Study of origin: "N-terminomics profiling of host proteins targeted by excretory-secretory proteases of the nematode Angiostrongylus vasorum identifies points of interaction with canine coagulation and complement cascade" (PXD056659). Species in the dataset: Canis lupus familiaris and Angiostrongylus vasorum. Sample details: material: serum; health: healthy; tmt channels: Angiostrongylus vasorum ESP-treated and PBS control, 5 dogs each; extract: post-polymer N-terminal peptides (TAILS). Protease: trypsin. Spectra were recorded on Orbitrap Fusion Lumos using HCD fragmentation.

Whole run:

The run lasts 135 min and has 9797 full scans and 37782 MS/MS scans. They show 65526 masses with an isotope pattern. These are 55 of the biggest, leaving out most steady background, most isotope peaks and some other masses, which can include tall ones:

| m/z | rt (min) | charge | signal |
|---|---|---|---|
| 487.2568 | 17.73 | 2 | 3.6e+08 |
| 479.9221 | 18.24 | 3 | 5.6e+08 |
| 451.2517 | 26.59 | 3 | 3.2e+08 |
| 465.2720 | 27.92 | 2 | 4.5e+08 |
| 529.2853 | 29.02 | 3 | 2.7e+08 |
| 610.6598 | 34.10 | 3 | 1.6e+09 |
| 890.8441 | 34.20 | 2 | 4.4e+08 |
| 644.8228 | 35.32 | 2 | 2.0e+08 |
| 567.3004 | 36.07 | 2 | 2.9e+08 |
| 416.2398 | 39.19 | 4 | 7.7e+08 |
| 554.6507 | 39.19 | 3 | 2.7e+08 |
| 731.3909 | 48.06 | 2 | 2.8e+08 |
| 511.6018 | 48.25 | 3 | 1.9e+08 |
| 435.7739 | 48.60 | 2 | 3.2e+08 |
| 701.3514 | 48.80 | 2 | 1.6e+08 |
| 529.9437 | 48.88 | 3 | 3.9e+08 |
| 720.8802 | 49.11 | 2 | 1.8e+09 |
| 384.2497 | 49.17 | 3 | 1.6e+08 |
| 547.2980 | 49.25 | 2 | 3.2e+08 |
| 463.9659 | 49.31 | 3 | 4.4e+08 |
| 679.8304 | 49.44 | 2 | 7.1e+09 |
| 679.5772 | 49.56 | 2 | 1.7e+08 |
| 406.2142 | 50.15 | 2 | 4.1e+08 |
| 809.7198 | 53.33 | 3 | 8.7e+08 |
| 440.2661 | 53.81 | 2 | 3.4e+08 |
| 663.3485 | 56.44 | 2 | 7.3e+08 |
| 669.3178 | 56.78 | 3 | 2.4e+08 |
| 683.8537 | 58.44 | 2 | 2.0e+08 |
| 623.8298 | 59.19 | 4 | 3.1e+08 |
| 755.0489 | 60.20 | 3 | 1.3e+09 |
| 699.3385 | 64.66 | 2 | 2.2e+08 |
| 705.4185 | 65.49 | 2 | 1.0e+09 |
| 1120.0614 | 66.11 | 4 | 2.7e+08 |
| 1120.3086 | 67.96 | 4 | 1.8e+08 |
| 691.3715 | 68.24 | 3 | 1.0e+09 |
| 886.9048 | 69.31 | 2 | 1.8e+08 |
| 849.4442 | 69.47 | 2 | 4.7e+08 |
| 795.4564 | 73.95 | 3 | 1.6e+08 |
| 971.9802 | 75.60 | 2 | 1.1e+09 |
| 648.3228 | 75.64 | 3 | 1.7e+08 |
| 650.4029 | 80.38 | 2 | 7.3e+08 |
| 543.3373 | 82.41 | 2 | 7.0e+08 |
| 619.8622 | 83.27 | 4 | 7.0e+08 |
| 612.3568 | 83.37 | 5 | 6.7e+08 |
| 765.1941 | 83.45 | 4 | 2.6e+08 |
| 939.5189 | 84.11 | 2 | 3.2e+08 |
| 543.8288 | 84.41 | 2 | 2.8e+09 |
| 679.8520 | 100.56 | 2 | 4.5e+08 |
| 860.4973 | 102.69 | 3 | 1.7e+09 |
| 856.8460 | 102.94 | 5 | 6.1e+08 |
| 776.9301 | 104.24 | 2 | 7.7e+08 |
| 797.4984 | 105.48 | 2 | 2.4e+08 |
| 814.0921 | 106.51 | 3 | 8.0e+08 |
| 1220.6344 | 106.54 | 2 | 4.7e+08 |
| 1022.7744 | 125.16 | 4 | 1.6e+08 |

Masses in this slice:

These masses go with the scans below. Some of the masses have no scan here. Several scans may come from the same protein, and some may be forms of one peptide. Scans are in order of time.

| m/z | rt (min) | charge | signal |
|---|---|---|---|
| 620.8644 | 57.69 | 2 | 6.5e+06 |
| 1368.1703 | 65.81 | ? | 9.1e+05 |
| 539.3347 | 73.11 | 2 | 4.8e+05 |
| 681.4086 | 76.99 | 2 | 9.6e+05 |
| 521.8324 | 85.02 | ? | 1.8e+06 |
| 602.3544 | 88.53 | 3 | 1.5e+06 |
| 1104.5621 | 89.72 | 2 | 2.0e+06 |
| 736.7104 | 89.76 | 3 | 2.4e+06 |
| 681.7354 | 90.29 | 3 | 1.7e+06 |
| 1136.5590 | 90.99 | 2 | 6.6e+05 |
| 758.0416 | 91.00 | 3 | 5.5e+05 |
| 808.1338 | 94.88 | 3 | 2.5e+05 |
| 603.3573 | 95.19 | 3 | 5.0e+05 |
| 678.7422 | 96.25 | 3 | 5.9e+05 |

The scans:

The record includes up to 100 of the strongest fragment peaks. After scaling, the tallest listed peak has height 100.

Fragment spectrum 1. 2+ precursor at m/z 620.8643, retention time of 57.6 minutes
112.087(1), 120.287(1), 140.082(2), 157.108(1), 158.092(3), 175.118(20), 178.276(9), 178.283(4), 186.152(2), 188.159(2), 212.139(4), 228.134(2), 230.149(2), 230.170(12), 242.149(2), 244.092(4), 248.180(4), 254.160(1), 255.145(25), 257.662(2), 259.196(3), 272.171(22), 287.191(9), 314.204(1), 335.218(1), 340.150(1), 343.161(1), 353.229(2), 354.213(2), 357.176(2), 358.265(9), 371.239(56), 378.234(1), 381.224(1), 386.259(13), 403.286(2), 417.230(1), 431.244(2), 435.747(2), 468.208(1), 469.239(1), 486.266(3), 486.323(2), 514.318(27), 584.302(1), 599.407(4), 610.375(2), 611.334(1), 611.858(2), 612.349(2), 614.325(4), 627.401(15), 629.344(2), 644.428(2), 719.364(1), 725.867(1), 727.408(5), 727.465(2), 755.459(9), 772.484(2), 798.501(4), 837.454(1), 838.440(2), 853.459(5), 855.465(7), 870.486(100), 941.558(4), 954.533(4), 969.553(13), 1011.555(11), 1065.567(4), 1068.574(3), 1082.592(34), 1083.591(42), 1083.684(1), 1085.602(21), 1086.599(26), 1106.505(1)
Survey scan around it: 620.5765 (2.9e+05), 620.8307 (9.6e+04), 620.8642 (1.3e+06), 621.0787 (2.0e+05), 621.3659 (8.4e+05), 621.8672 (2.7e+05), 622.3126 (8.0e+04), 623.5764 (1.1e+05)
Hits:
- [TMT6plex]-GVQLQDVPR, 99%
From: C4a anaphylatoxin (LOC481722, A0A8P0PB17, Canis lupus)
Assignments: 175.12 (y1 +R); 272.17 (y2 +P); 371.24 (y3 +V); 486.27 (y4 +D); 614.33 (y5 +Q); 727.41 (y6 +L); 855.47 (y7 +Q); 954.53 (y8 +V); 287.19 (b1 +[TMT6plex]-G); 386.26 (b2 +V); 514.32 (b3 +Q); 627.40 (b4 +L); 755.46 (b5 +Q); 870.49 (b6 +D); 969.55 (b7 +V); 157.11 (y1-H2O); 158.09 (y1-NH3); 254.16 (y2-H2O); 255.15 (y2-NH3); 353.23 (y3-H2O); 354.21 (y3-NH3); 469.24 (y4-NH3); 837.45 (y7-H2O); 838.44 (y7-NH3); 610.38 (b4-NH3); 853.46 (b6-NH3); 259.20 (a1); 358.27 (a2); 486.32 (a3); 599.41 (a4); 727.47 (a5); 941.56 (a7); 611.86 (prec-H2O++); 612.35 (prec-NH3++); 228.13 (int. VQ); 242.15 (int. QL); 244.09 (int. QD); 343.16 (int. QDV); 357.18 (int. LQD); 112.09 (R-NH3 immonium); 230.17 (intact tag)

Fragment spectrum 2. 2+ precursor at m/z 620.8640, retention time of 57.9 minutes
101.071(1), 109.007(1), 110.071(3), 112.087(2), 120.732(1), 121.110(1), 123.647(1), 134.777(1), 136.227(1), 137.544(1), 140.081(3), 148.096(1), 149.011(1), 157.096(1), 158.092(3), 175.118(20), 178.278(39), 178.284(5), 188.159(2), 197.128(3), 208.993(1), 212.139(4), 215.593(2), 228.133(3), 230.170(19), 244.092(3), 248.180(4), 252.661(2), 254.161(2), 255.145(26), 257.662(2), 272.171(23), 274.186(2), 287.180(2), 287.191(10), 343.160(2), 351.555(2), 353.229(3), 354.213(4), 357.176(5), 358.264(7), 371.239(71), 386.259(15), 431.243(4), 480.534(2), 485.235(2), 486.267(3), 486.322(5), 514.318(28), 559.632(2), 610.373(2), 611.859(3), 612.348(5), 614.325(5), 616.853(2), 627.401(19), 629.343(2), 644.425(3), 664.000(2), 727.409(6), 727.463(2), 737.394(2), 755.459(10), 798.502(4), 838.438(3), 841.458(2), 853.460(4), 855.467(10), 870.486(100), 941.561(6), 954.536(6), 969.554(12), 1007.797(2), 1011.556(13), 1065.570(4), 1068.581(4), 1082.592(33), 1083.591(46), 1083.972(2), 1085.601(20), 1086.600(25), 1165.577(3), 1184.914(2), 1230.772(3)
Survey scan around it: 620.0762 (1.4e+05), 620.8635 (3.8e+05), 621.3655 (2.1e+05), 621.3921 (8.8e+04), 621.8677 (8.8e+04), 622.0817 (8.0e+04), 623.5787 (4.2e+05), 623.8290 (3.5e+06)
Same precursor as scan 1 and at about the same time. The peaks in common include that scan's y1, y2, y3, y4, y5, y6, y7 and y8.
Hits:
- [TMT6plex]-GVQLQDVPR, 99%
From: C4a anaphylatoxin (LOC481722, A0A8P0PB17, Canis lupus)
Assignments: 175.12 (y1 +R); 272.17 (y2 +P); 371.24 (y3 +V); 486.27 (y4 +D); 614.33 (y5 +Q); 727.41 (y6 +L); 855.47 (y7 +Q); 954.54 (y8 +V); 287.19 (b1 +[TMT6plex]-G); 386.26 (b2 +V); 514.32 (b3 +Q); 627.40 (b4 +L); 755.46 (b5 +Q); 870.49 (b6 +D); 969.55 (b7 +V); 158.09 (y1-NH3); 254.16 (y2-H2O); 255.15 (y2-NH3); 353.23 (y3-H2O); 354.21 (y3-NH3); 838.44 (y7-NH3); 610.37 (b4-NH3); 853.46 (b6-NH3); 358.26 (a2); 486.32 (a3); 727.46 (a5); 941.56 (a7); 611.86 (prec-H2O++); 612.35 (prec-NH3++); 197.13 (int. VP); 228.13 (int. VQ); 244.09 (int. QD); 343.16 (int. QDV); 357.18 (int. LQD); 485.24 (int. QLQD); 101.07 (Q immonium); 112.09 (R-NH3 immonium); 230.17 (intact tag)

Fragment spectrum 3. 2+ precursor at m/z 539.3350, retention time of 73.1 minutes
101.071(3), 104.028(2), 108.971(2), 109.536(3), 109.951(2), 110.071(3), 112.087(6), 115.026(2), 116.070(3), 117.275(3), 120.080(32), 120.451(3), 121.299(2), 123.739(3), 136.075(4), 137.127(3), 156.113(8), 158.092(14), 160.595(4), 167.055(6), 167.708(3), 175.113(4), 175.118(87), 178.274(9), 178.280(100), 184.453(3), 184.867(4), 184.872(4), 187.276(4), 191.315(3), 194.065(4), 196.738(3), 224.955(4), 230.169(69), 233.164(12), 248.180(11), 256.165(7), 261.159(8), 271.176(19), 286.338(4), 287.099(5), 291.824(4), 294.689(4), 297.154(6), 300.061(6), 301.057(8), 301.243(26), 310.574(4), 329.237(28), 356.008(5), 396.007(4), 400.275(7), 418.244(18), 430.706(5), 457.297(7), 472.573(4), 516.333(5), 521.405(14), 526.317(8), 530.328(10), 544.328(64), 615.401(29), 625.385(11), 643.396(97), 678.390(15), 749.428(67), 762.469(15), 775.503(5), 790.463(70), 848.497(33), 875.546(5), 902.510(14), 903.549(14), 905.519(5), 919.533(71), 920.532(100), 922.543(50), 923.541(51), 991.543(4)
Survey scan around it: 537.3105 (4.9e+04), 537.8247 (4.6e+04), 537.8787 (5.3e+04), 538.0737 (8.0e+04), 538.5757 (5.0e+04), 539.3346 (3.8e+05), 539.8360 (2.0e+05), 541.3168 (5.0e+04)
Hits:
- [TMT6plex]-VAGSVFLR, 99%
From: C4a anaphylatoxin (LOC481722, A0A8P0PB17, Canis lupus)
Assignments: 175.12 (y1 +R); 678.39 (y6); 749.43 (y7 +A); 329.24 (b1 +[TMT6plex]-V); 400.28 (b2 +A); 457.30 (b3 +G); 544.33 (b4 +S); 643.40 (b5 +V); 790.46 (b6 +F); 903.55 (b7 +L); 158.09 (y1-NH3); 271.18 (y2-NH3); 418.24 (y3-NH3); 526.32 (b4-H2O); 625.39 (b5-H2O); 301.24 (a1); 516.33 (a4); 615.40 (a5); 762.47 (a6); 530.33 (prec-H2O++); 233.16 (int. FL-CO); 261.16 (int. FL); 112.09 (R-NH3 immonium); 120.08 (F immonium); 230.17 (intact tag)

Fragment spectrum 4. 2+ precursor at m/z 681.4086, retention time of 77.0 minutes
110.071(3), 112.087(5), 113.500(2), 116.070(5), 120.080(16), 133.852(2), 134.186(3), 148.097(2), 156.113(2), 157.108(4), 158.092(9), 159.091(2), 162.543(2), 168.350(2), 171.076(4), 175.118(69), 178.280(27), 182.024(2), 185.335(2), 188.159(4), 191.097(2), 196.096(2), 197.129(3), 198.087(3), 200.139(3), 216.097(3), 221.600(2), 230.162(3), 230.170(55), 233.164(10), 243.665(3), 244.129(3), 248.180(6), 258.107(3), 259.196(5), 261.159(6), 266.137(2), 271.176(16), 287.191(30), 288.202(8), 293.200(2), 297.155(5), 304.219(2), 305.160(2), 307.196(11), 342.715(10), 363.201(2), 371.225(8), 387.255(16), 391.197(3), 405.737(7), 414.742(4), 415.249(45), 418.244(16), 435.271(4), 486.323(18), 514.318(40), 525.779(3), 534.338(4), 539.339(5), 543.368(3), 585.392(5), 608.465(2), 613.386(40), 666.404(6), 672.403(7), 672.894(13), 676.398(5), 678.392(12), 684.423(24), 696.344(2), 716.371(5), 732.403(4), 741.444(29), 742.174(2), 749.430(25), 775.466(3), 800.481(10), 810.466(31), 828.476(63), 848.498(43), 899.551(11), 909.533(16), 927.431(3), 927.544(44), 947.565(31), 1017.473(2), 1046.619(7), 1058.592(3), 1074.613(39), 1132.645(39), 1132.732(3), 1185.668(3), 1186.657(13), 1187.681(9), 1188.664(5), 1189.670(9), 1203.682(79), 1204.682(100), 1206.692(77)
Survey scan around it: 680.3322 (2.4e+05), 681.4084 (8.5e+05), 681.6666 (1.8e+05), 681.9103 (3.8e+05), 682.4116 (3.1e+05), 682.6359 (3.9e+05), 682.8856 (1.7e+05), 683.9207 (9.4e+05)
Relative to scan 3, the neutral mass is about 284.15 Da heavier. Shared peaks include that scan's y1, y6 and y7. Moved by the same mass: that scan's b1 to 613.39 (b4 here), b2 to 684.42 (b5 here), b3 to 741.44 (b6 here), b4 to 828.48 (b7 here), b5 to 927.54 (b8 here).
Hits:
- [TMT6plex]-GQVVAGSVFLR, 99%
From: C4a anaphylatoxin (LOC481722, A0A8P0PB17, Canis lupus)
Assignments: 175.12 (y1 +R); 288.20 (y2 +L); 435.27 (y3 +F); 534.34 (y4 +V); 678.39 (y6 +GS); 749.43 (y7 +A); 848.50 (y8 +V); 947.57 (y9 +V); 287.19 (b1 +[TMT6plex]-G); 415.25 (b2 +Q); 514.32 (b3 +V); 613.39 (b4 +V); 684.42 (b5 +A); 741.44 (b6 +G); 828.48 (b7 +S); 927.54 (b8 +V); 1074.61 (b9 +F); 157.11 (y1-H2O); 158.09 (y1-NH3); 271.18 (y2-NH3); 418.24 (y3-NH3); 732.40 (y7-NH3); 1058.59 (y10-NH3); 810.47 (b7-H2O); 909.53 (b8-H2O); 259.20 (a1); 387.26 (a2); 486.32 (a3); 585.39 (a4); 800.48 (a7); 899.55 (a8); 1046.62 (a9); 672.40 (prec-H2O++); 672.89 (prec-NH3++); 198.09 (int. AGS-H2O); 216.10 (int. AGS); 233.16 (int. FL-CO); 244.13 (int. GSV); 261.16 (int. FL); 391.20 (int. GSVF); 112.09 (R-NH3 immonium); 120.08 (F immonium); 230.17 (intact tag)

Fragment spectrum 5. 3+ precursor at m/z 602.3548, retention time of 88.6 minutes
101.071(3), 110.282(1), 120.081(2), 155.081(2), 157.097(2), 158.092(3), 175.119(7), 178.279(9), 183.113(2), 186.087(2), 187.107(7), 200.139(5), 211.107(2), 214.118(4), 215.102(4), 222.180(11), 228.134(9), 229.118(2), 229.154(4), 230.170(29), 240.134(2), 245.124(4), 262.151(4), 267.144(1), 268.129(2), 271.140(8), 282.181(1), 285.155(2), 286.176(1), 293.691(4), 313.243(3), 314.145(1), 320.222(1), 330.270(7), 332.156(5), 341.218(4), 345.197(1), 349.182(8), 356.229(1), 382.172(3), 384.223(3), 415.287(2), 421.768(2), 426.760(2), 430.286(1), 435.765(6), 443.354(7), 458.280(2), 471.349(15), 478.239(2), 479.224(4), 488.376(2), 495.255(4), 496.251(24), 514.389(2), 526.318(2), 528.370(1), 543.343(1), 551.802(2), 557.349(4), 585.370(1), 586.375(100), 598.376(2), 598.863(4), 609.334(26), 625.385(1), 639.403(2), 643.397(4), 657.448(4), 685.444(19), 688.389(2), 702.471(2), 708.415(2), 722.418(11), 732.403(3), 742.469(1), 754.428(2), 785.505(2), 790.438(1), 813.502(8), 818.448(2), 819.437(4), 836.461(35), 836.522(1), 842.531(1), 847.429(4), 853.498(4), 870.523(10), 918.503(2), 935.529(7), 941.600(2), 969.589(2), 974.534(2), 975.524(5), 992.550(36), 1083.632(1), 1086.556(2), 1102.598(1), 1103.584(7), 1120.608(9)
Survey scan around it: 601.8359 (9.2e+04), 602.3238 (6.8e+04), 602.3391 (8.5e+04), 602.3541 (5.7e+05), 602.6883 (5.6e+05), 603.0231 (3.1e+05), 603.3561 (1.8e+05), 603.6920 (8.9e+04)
Hits:
- K[TMT6plex]IDVQGVNLLFSSR, 55%
- [TMT6plex]-KIDVQGVNLLFSSR, 45%
The fragments leave the site open.
From: C4a anaphylatoxin (LOC481722, A0A8P0PB17, Canis lupus)
Assignments for the leading candidate: 175.12 (y1 +R); 262.15 (y2 +S); 349.18 (y3 +S); 496.25 (y4 +F); 609.33 (y5 +L); 722.42 (y6 +L); 836.46 (y7 +N); 935.53 (y8 +V); 992.55 (y9 +G); 1120.61 (y10 +Q); 471.35 (b2 +K[TMT6plex]I); 586.38 (b3 +D); 293.69 (b3++); 685.44 (b4 +V); 813.50 (b5 +Q); 870.52 (b6 +G); 435.77 (b6++); 969.59 (b7 +V); 1083.63 (b8 +N); 598.86 (b9++ +L); 158.09 (y1-NH3); 245.12 (y2-NH3); 332.16 (y3-NH3); 478.24 (y4-H2O); 479.22 (y4-NH3); 818.45 (y7-H2O); 819.44 (y7-NH3); 918.50 (y8-NH3); 974.53 (y9-H2O); 975.52 (y9-NH3); 1102.60 (y10-H2O); 1103.58 (y10-NH3); 551.80 (y10-H2O++); 853.50 (b6-NH3); 426.76 (b6-H2O++); 330.27 (a1); 443.35 (a2); 657.45 (a4); 785.51 (a5); 842.53 (a6); 941.60 (a7); 157.10 (int. GV); 186.09 (int. QG); 187.11 (int. DV-CO); 200.14 (int. VQ-CO); 214.12 (int. VN); 215.10 (int. DV); 228.13 (int. VQ); 229.12 (int. ID); 271.14 (int. GVN); 285.16 (int. VQG); 341.22 (int. NLL); 384.22 (int. VQGV); 101.07 (Q immonium); 120.08 (F immonium); 230.17 (intact tag)

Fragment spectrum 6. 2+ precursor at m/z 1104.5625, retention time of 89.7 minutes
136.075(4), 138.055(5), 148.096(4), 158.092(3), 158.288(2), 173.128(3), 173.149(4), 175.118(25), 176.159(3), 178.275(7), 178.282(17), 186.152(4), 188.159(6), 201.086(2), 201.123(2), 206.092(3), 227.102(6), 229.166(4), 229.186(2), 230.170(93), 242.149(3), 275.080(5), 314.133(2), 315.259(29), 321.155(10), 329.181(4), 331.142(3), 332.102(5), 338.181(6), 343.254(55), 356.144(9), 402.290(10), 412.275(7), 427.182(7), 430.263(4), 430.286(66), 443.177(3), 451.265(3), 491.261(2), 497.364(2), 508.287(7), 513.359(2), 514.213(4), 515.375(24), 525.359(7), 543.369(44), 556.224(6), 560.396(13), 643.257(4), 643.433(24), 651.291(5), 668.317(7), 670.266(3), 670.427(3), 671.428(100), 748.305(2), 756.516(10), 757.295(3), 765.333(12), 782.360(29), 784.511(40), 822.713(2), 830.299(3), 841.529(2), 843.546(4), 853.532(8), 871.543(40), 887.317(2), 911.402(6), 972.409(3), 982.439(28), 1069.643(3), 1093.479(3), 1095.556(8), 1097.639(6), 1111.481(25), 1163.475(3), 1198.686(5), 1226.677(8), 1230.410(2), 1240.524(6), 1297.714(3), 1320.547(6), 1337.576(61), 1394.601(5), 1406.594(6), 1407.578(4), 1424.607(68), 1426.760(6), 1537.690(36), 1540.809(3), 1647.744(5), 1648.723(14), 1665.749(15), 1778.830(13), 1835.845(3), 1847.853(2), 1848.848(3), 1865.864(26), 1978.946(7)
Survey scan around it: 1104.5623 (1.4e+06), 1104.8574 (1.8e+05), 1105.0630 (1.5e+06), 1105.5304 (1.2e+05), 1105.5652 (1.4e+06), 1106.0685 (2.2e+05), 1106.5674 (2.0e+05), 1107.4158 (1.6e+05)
Hits:
- [TMT6plex]-LSLQISPEEAENC[Carbamidomethyl]GLYR, 99%
From: C4a anaphylatoxin (LOC481722, A0A8P0PB17, Canis lupus)
Assignments: 175.12 (y1 +R); 338.18 (y2 +Y); 451.27 (y3 +L); 508.29 (y4 +G); 668.32 (y5 +C[Carbamidomethyl]); 782.36 (y6 +N); 911.40 (y7 +E); 982.44 (y8 +A); 1111.48 (y9 +E); 1240.52 (y10 +E); 1337.58 (y11 +P); 1424.61 (y12 +S); 1537.69 (y13 +I); 1665.75 (y14 +Q); 1778.83 (y15 +L); 1865.86 (y16 +S); 343.25 (b1 +[TMT6plex]-L); 430.29 (b2 +S); 543.37 (b3 +L); 671.43 (b4 +Q); 784.51 (b5 +I); 871.54 (b6 +S); 1097.64 (b8 +PE); 1226.68 (b9 +E); 1297.71 (b10 +A); 1426.76 (b11 +E); 1540.81 (b12 +N); 158.09 (y1-NH3); 321.16 (y2-NH3); 491.26 (y4-NH3); 651.29 (y5-NH3); 765.33 (y6-NH3); 1093.48 (y9-H2O); 1320.55 (y11-NH3); 1406.59 (y12-H2O); 1407.58 (y12-NH3); 1647.74 (y14-H2O); 1648.72 (y14-NH3); 1847.85 (y16-H2O); 1848.85 (y16-NH3); 412.28 (b2-H2O); 525.36 (b3-H2O); 853.53 (b6-H2O); 315.26 (a1); 402.29 (a2); 515.38 (a3); 643.43 (a4); 756.52 (a5); 843.55 (a6); 1069.64 (a8); 1198.69 (a9); 1095.56 (prec-H2O++); 173.13 (int. SL-CO); 201.09 (int. EA); 201.12 (int. SL); 227.10 (int. PE); 242.15 (int. LQ); 275.08 (int. NC[Carbamidomethyl]); 314.13 (int. SPE); 329.18 (int. SLQ); 331.14 (int. C[Carbamidomethyl]GL); 332.10 (int. NC[Carbamidomethyl]G); 356.14 (int. PEE); 427.18 (int. PEEA); 443.18 (int. SPEE); 556.22 (int. PEEAE); 670.27 (int. PEEAEN); 136.08 (Y immonium); 230.17 (intact tag)

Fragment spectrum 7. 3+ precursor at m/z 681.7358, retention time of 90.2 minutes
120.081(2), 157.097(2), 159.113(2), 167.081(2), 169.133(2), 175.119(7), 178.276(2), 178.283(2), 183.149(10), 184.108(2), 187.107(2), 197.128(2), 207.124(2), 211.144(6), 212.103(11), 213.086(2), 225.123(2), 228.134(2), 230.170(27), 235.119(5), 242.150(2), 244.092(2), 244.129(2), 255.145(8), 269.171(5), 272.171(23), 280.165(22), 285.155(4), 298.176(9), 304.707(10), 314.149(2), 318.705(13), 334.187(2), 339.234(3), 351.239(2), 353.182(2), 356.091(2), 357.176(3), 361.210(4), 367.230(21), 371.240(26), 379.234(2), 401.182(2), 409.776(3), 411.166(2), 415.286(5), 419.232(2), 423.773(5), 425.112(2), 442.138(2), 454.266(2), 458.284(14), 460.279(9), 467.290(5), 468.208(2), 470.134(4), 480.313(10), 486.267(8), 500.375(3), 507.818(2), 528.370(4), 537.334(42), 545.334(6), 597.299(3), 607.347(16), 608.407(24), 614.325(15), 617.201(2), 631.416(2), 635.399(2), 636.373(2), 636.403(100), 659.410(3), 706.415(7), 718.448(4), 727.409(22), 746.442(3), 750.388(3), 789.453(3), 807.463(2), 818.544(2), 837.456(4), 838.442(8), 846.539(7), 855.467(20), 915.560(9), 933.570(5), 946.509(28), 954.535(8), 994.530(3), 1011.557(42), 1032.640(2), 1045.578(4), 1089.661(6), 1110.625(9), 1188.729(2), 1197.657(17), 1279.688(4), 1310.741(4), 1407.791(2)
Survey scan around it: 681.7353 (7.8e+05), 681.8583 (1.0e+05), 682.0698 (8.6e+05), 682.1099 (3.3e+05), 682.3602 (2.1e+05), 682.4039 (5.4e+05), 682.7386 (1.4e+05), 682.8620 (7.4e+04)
Against scan 1, this peptide measures about 802.47 Da heavier. Shared peaks include that scan's y1, y2, y3, y4, y5, y6, y7 and y8. Moved by the same mass: that scan's b1 to 1089.66 (b9 here), b2 to 1188.73 (b10 here).
Hits:
- [TMT6plex]-HLGVPLSVGVQLQDVPR, 99%
From: C4a anaphylatoxin (LOC481722, A0A8P0PB17, Canis lupus)
Assignments: 175.12 (y1 +R); 272.17 (y2 +P); 371.24 (y3 +V); 486.27 (y4 +D); 614.33 (y5 +Q); 727.41 (y6 +L); 855.47 (y7 +Q); 954.54 (y8 +V); 1011.56 (y9 +G); 1110.63 (y10 +V); 1197.66 (y11 +S); 1310.74 (y12 +L); 1407.79 (y13 +P); 367.23 (b1 +[TMT6plex]-H); 480.31 (b2 +L); 537.33 (b3 +G); 269.17 (b3++); 636.40 (b4 +V); 318.71 (b4++); 846.54 (b6 +PL); 423.77 (b6++); 933.57 (b7 +S); 467.29 (b7++); 1032.64 (b8 +V); 1089.66 (b9 +G); 545.33 (b9++); 1188.73 (b10 +V); 255.15 (y2-NH3); 597.30 (y5-NH3); 837.46 (y7-H2O); 838.44 (y7-NH3); 419.23 (y7-H2O++); 994.53 (y9-NH3); 915.56 (b7-H2O); 458.28 (b7-H2O++); 507.82 (b8-H2O++); 339.23 (a1); 608.41 (a4); 818.54 (a6); 157.10 (int. GV); 159.11 (int. SV-CO); 169.13 (int. VP-CO); 183.15 (int. PL-CO); 187.11 (int. SV); 197.13 (int. VP); 211.14 (int. PL); 228.13 (int. VQ); 242.15 (int. QL); 244.09 (int. QD); 244.13 (int. SVG); 280.17 (int. PLS-H2O); 285.16 (int. GVQ); 298.18 (int. PLS); 357.18 (int. LQD); 454.27 (int. PLSVG); 230.17 (intact tag)

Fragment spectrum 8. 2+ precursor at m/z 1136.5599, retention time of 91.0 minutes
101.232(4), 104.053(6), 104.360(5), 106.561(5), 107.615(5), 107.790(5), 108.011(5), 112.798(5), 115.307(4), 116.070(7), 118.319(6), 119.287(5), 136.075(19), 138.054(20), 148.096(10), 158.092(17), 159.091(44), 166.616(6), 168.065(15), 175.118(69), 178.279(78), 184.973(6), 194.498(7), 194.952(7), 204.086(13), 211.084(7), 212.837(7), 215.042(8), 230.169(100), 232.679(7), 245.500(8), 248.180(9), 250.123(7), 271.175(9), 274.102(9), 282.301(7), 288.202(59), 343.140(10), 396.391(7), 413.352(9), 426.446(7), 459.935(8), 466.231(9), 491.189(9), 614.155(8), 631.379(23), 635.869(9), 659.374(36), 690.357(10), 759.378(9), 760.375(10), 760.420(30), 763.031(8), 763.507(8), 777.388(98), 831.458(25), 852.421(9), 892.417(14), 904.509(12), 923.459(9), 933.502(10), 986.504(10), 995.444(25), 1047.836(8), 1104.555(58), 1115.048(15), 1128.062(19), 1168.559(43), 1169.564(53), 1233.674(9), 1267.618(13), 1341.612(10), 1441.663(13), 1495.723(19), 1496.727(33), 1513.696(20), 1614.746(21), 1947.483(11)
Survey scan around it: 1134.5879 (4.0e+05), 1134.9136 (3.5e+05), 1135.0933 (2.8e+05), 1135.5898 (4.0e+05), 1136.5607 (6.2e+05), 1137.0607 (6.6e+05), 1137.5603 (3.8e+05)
Hits:
- [Acetyl]-AGMK[TMT6plex]TATGDYIDSSWELR, 99%
From: FERM domain containing kindlin 3 (FERMT3, A0A8C0SNN0, Canis lupus)
Assignments: 175.12 (y1 +R); 288.20 (y2 +L); 690.36 (y5 +SWE); 777.39 (y6 +S); 892.42 (y7 +D); 1168.56 (y9 +YI); 1441.66 (y12 +TGD); 659.37 (b4); 760.42 (b5 +T); 831.46 (b6 +A); 1104.56 (b9 +TGD); 1267.62 (b10 +Y); 1495.72 (b12 +ID); 158.09 (y1-NH3); 271.18 (y2-NH3); 759.38 (y6-H2O); 631.38 (a4); 274.10 (int. TGD); 104.05 (M immonium); 136.08 (Y immonium); 159.09 (W immonium); 230.17 (intact tag); 1169.56 (y9 iso1); 1496.73 (b12 iso1)

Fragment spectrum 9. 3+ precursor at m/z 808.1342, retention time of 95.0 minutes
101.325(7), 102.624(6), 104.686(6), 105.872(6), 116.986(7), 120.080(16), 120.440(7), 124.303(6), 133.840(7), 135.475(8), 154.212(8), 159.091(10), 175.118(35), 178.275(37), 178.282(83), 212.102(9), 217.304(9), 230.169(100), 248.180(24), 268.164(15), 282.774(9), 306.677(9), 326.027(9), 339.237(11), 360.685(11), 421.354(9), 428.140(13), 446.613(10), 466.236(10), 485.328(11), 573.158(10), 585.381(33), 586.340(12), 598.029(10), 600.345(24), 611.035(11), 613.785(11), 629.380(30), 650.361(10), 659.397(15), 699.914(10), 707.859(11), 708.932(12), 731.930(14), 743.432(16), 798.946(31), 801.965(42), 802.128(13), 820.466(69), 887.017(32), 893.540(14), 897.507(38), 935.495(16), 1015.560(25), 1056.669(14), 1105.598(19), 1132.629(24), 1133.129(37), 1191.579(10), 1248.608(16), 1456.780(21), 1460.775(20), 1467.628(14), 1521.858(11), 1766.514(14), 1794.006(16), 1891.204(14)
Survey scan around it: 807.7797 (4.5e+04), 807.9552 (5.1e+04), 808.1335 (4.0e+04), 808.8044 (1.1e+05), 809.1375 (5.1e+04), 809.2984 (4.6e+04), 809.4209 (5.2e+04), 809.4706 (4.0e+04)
Hits:
- [Acetyl]-AASK[TMT6plex]PAYK[TMT6plex]VADIGLASFGR, 99%
From: Adenosylhomocysteinase (A0A0K0D1U0, Angiostrongylus cantonensis)
Assignments: 175.12 (y1 +R); 466.24 (y4 +SFG); 650.36 (y6 +LA); 820.47 (y8 +IG); 935.50 (y9 +D); 1105.60 (y11 +VA); 731.93 (y12++ +K[TMT6plex]); 1794.01 (y15 +PAY); 897.51 (y15++); 629.38 (b4); 659.40 (b8++); 708.93 (b9++ +V); 801.97 (b11++ +AD); 887.02 (b13++ +IG); 306.68 (b4-NH3++); 802.13 (prec-H2O+++); 120.08 (F immonium); 230.17 (intact tag)

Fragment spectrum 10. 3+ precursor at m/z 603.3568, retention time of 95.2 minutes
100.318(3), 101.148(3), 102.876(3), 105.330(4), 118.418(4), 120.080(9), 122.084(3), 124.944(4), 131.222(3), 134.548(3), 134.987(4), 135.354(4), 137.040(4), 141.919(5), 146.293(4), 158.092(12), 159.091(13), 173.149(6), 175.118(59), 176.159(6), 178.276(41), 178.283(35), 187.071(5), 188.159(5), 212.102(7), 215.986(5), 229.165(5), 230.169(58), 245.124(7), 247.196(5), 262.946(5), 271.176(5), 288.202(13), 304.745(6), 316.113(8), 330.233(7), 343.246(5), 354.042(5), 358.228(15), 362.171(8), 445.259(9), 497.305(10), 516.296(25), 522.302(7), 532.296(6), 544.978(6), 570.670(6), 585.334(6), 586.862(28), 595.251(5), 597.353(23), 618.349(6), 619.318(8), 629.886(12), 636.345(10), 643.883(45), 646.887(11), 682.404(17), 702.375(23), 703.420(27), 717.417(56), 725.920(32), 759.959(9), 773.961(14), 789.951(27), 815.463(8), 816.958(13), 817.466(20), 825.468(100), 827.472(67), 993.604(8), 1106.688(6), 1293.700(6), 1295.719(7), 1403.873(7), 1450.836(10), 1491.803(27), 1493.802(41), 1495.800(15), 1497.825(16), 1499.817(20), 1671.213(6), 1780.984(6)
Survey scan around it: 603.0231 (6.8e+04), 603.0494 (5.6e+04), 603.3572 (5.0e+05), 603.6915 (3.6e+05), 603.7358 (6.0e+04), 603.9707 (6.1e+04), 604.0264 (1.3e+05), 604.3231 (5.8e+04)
Hits:
- [TMT6plex]-QSAWLK[TMT6plex]NFLSR, 99%
From: C4a anaphylatoxin (LOC481722, A0A8P0PB17, Canis lupus)
Assignments: 175.12 (y1 +R); 522.30 (y4 +FLS); 636.35 (y5 +N); 993.60 (y6 +K[TMT6plex]); 497.31 (y6++); 1106.69 (y7 +L); 646.89 (y8++ +W); 682.40 (y9++ +A); 1450.84 (y10 +S); 725.92 (y10++); 358.23 (b1 +[TMT6plex]-Q); 445.26 (b2 +S); 516.30 (b3 +A); 702.38 (b4 +W); 815.46 (b5 +L); 586.86 (b6++ +K[TMT6plex]); 643.88 (b7++ +N); 717.42 (b8++ +F); 773.96 (b9++ +L); 158.09 (y1-NH3); 245.12 (y2-NH3); 619.32 (y5-NH3); 330.23 (a1); 597.35 (prec-H2O+++); 120.08 (F immonium); 159.09 (W immonium); 230.17 (intact tag)

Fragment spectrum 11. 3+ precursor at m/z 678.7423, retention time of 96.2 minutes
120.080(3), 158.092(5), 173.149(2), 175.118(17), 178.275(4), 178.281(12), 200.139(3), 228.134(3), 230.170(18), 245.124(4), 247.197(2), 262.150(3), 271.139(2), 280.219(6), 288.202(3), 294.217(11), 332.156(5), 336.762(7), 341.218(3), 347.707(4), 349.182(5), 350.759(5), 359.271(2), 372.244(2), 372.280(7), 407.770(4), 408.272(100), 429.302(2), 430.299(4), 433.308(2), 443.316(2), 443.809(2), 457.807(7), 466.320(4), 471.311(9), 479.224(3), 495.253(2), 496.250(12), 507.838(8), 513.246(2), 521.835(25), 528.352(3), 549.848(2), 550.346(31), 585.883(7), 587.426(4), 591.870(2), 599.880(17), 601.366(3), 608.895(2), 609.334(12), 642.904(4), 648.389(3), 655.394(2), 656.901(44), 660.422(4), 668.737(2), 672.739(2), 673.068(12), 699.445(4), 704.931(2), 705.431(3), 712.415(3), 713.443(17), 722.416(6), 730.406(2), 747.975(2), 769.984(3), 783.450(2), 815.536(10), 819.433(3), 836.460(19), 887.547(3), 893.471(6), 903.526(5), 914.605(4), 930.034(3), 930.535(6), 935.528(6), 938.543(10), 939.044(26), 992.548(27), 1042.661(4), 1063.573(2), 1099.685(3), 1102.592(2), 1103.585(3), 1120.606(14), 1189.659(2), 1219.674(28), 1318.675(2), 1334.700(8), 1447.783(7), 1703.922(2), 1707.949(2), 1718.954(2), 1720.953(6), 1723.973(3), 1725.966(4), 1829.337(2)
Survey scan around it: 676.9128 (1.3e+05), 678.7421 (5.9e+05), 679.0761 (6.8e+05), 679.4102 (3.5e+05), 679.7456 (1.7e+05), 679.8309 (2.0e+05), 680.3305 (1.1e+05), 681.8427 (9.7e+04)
Hits:
- [TMT6plex]-K[TMT6plex]IDVQGVNLLFSSR, 99%
From: C4a anaphylatoxin (LOC481722, A0A8P0PB17, Canis lupus)
Assignments: 175.12 (y1 +R); 262.15 (y2 +S); 349.18 (y3 +S); 496.25 (y4 +F); 609.33 (y5 +L); 722.42 (y6 +L); 836.46 (y7 +N); 935.53 (y8 +V); 992.55 (y9 +G); 1120.61 (y10 +Q); 1219.67 (y11 +V); 1334.70 (y12 +D); 1447.78 (y13 +I); 587.43 (b1 +[TMT6plex]-K[TMT6plex]); 294.22 (b1++); 350.76 (b2++ +I); 815.54 (b3 +D); 408.27 (b3++); 914.61 (b4 +V); 457.81 (b4++); 1042.66 (b5 +Q); 521.84 (b5++); 1099.69 (b6 +G); 550.35 (b6++); 599.88 (b7++ +V); 656.90 (b8++ +N); 713.44 (b9++ +L); 769.98 (b10++ +L); 158.09 (y1-NH3); 245.12 (y2-NH3); 332.16 (y3-NH3); 479.22 (y4-NH3); 819.43 (y7-NH3); 1102.59 (y10-H2O); 1103.59 (y10-NH3); 648.39 (b8-NH3++); 704.93 (b9-NH3++); 672.74 (prec-H2O+++); 673.07 (prec-NH3+++); 200.14 (int. VQ-CO); 228.13 (int. VQ); 271.14 (int. GVN); 341.22 (int. NLL); 120.08 (F immonium); 230.17 (intact tag); 705.43 (b9-NH3++ iso1)

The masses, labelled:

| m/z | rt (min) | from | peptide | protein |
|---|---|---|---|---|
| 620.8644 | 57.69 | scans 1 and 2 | [TMT6plex]-GVQLQDVPR | C4a anaphylatoxin (A0A8P0PB17) |
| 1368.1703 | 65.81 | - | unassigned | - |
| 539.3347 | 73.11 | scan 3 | [TMT6plex]-VAGSVFLR | C4a anaphylatoxin (A0A8P0PB17) |
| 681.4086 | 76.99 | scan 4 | [TMT6plex]-GQVVAGSVFLR | C4a anaphylatoxin (A0A8P0PB17) |
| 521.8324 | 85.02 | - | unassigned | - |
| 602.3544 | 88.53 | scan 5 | K[TMT6plex]IDVQGVNLLFSSR (site uncertain) | C4a anaphylatoxin (A0A8P0PB17) |
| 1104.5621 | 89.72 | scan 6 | [TMT6plex]-LSLQISPEEAENC[Carbamidomethyl]GLYR | C4a anaphylatoxin (A0A8P0PB17) |
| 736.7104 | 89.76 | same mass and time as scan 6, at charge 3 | [TMT6plex]-LSLQISPEEAENC[Carbamidomethyl]GLYR | C4a anaphylatoxin (A0A8P0PB17) |
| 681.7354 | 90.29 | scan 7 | [TMT6plex]-HLGVPLSVGVQLQDVPR | C4a anaphylatoxin (A0A8P0PB17) |
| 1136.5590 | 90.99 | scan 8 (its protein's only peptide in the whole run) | [Acetyl]-AGMK[TMT6plex]TATGDYIDSSWELR | FERMT3 (rests on one peptide) |
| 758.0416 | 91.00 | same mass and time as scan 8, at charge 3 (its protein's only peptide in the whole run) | [Acetyl]-AGMK[TMT6plex]TATGDYIDSSWELR | FERMT3 (rests on one peptide) |
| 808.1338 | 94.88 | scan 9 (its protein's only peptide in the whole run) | [Acetyl]-AASK[TMT6plex]PAYK[TMT6plex]VADIGLASFGR | Adenosylhomocysteinase (A0A0K0D1U0) (rests on one peptide) |
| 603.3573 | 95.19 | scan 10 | [TMT6plex]-QSAWLK[TMT6plex]NFLSR | C4a anaphylatoxin (A0A8P0PB17) |
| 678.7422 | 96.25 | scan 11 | [TMT6plex]-K[TMT6plex]IDVQGVNLLFSSR | C4a anaphylatoxin (A0A8P0PB17) |

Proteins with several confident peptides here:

- Scans 1, 2, 3, 4, 5, 6, 7, 10 and 11: 7 peptides of C4a anaphylatoxin (LOC481722, A0A8P0PB17, Canis lupus). These scans cover residues 185-212, 238-254 and 266-290 of its 1898 residues.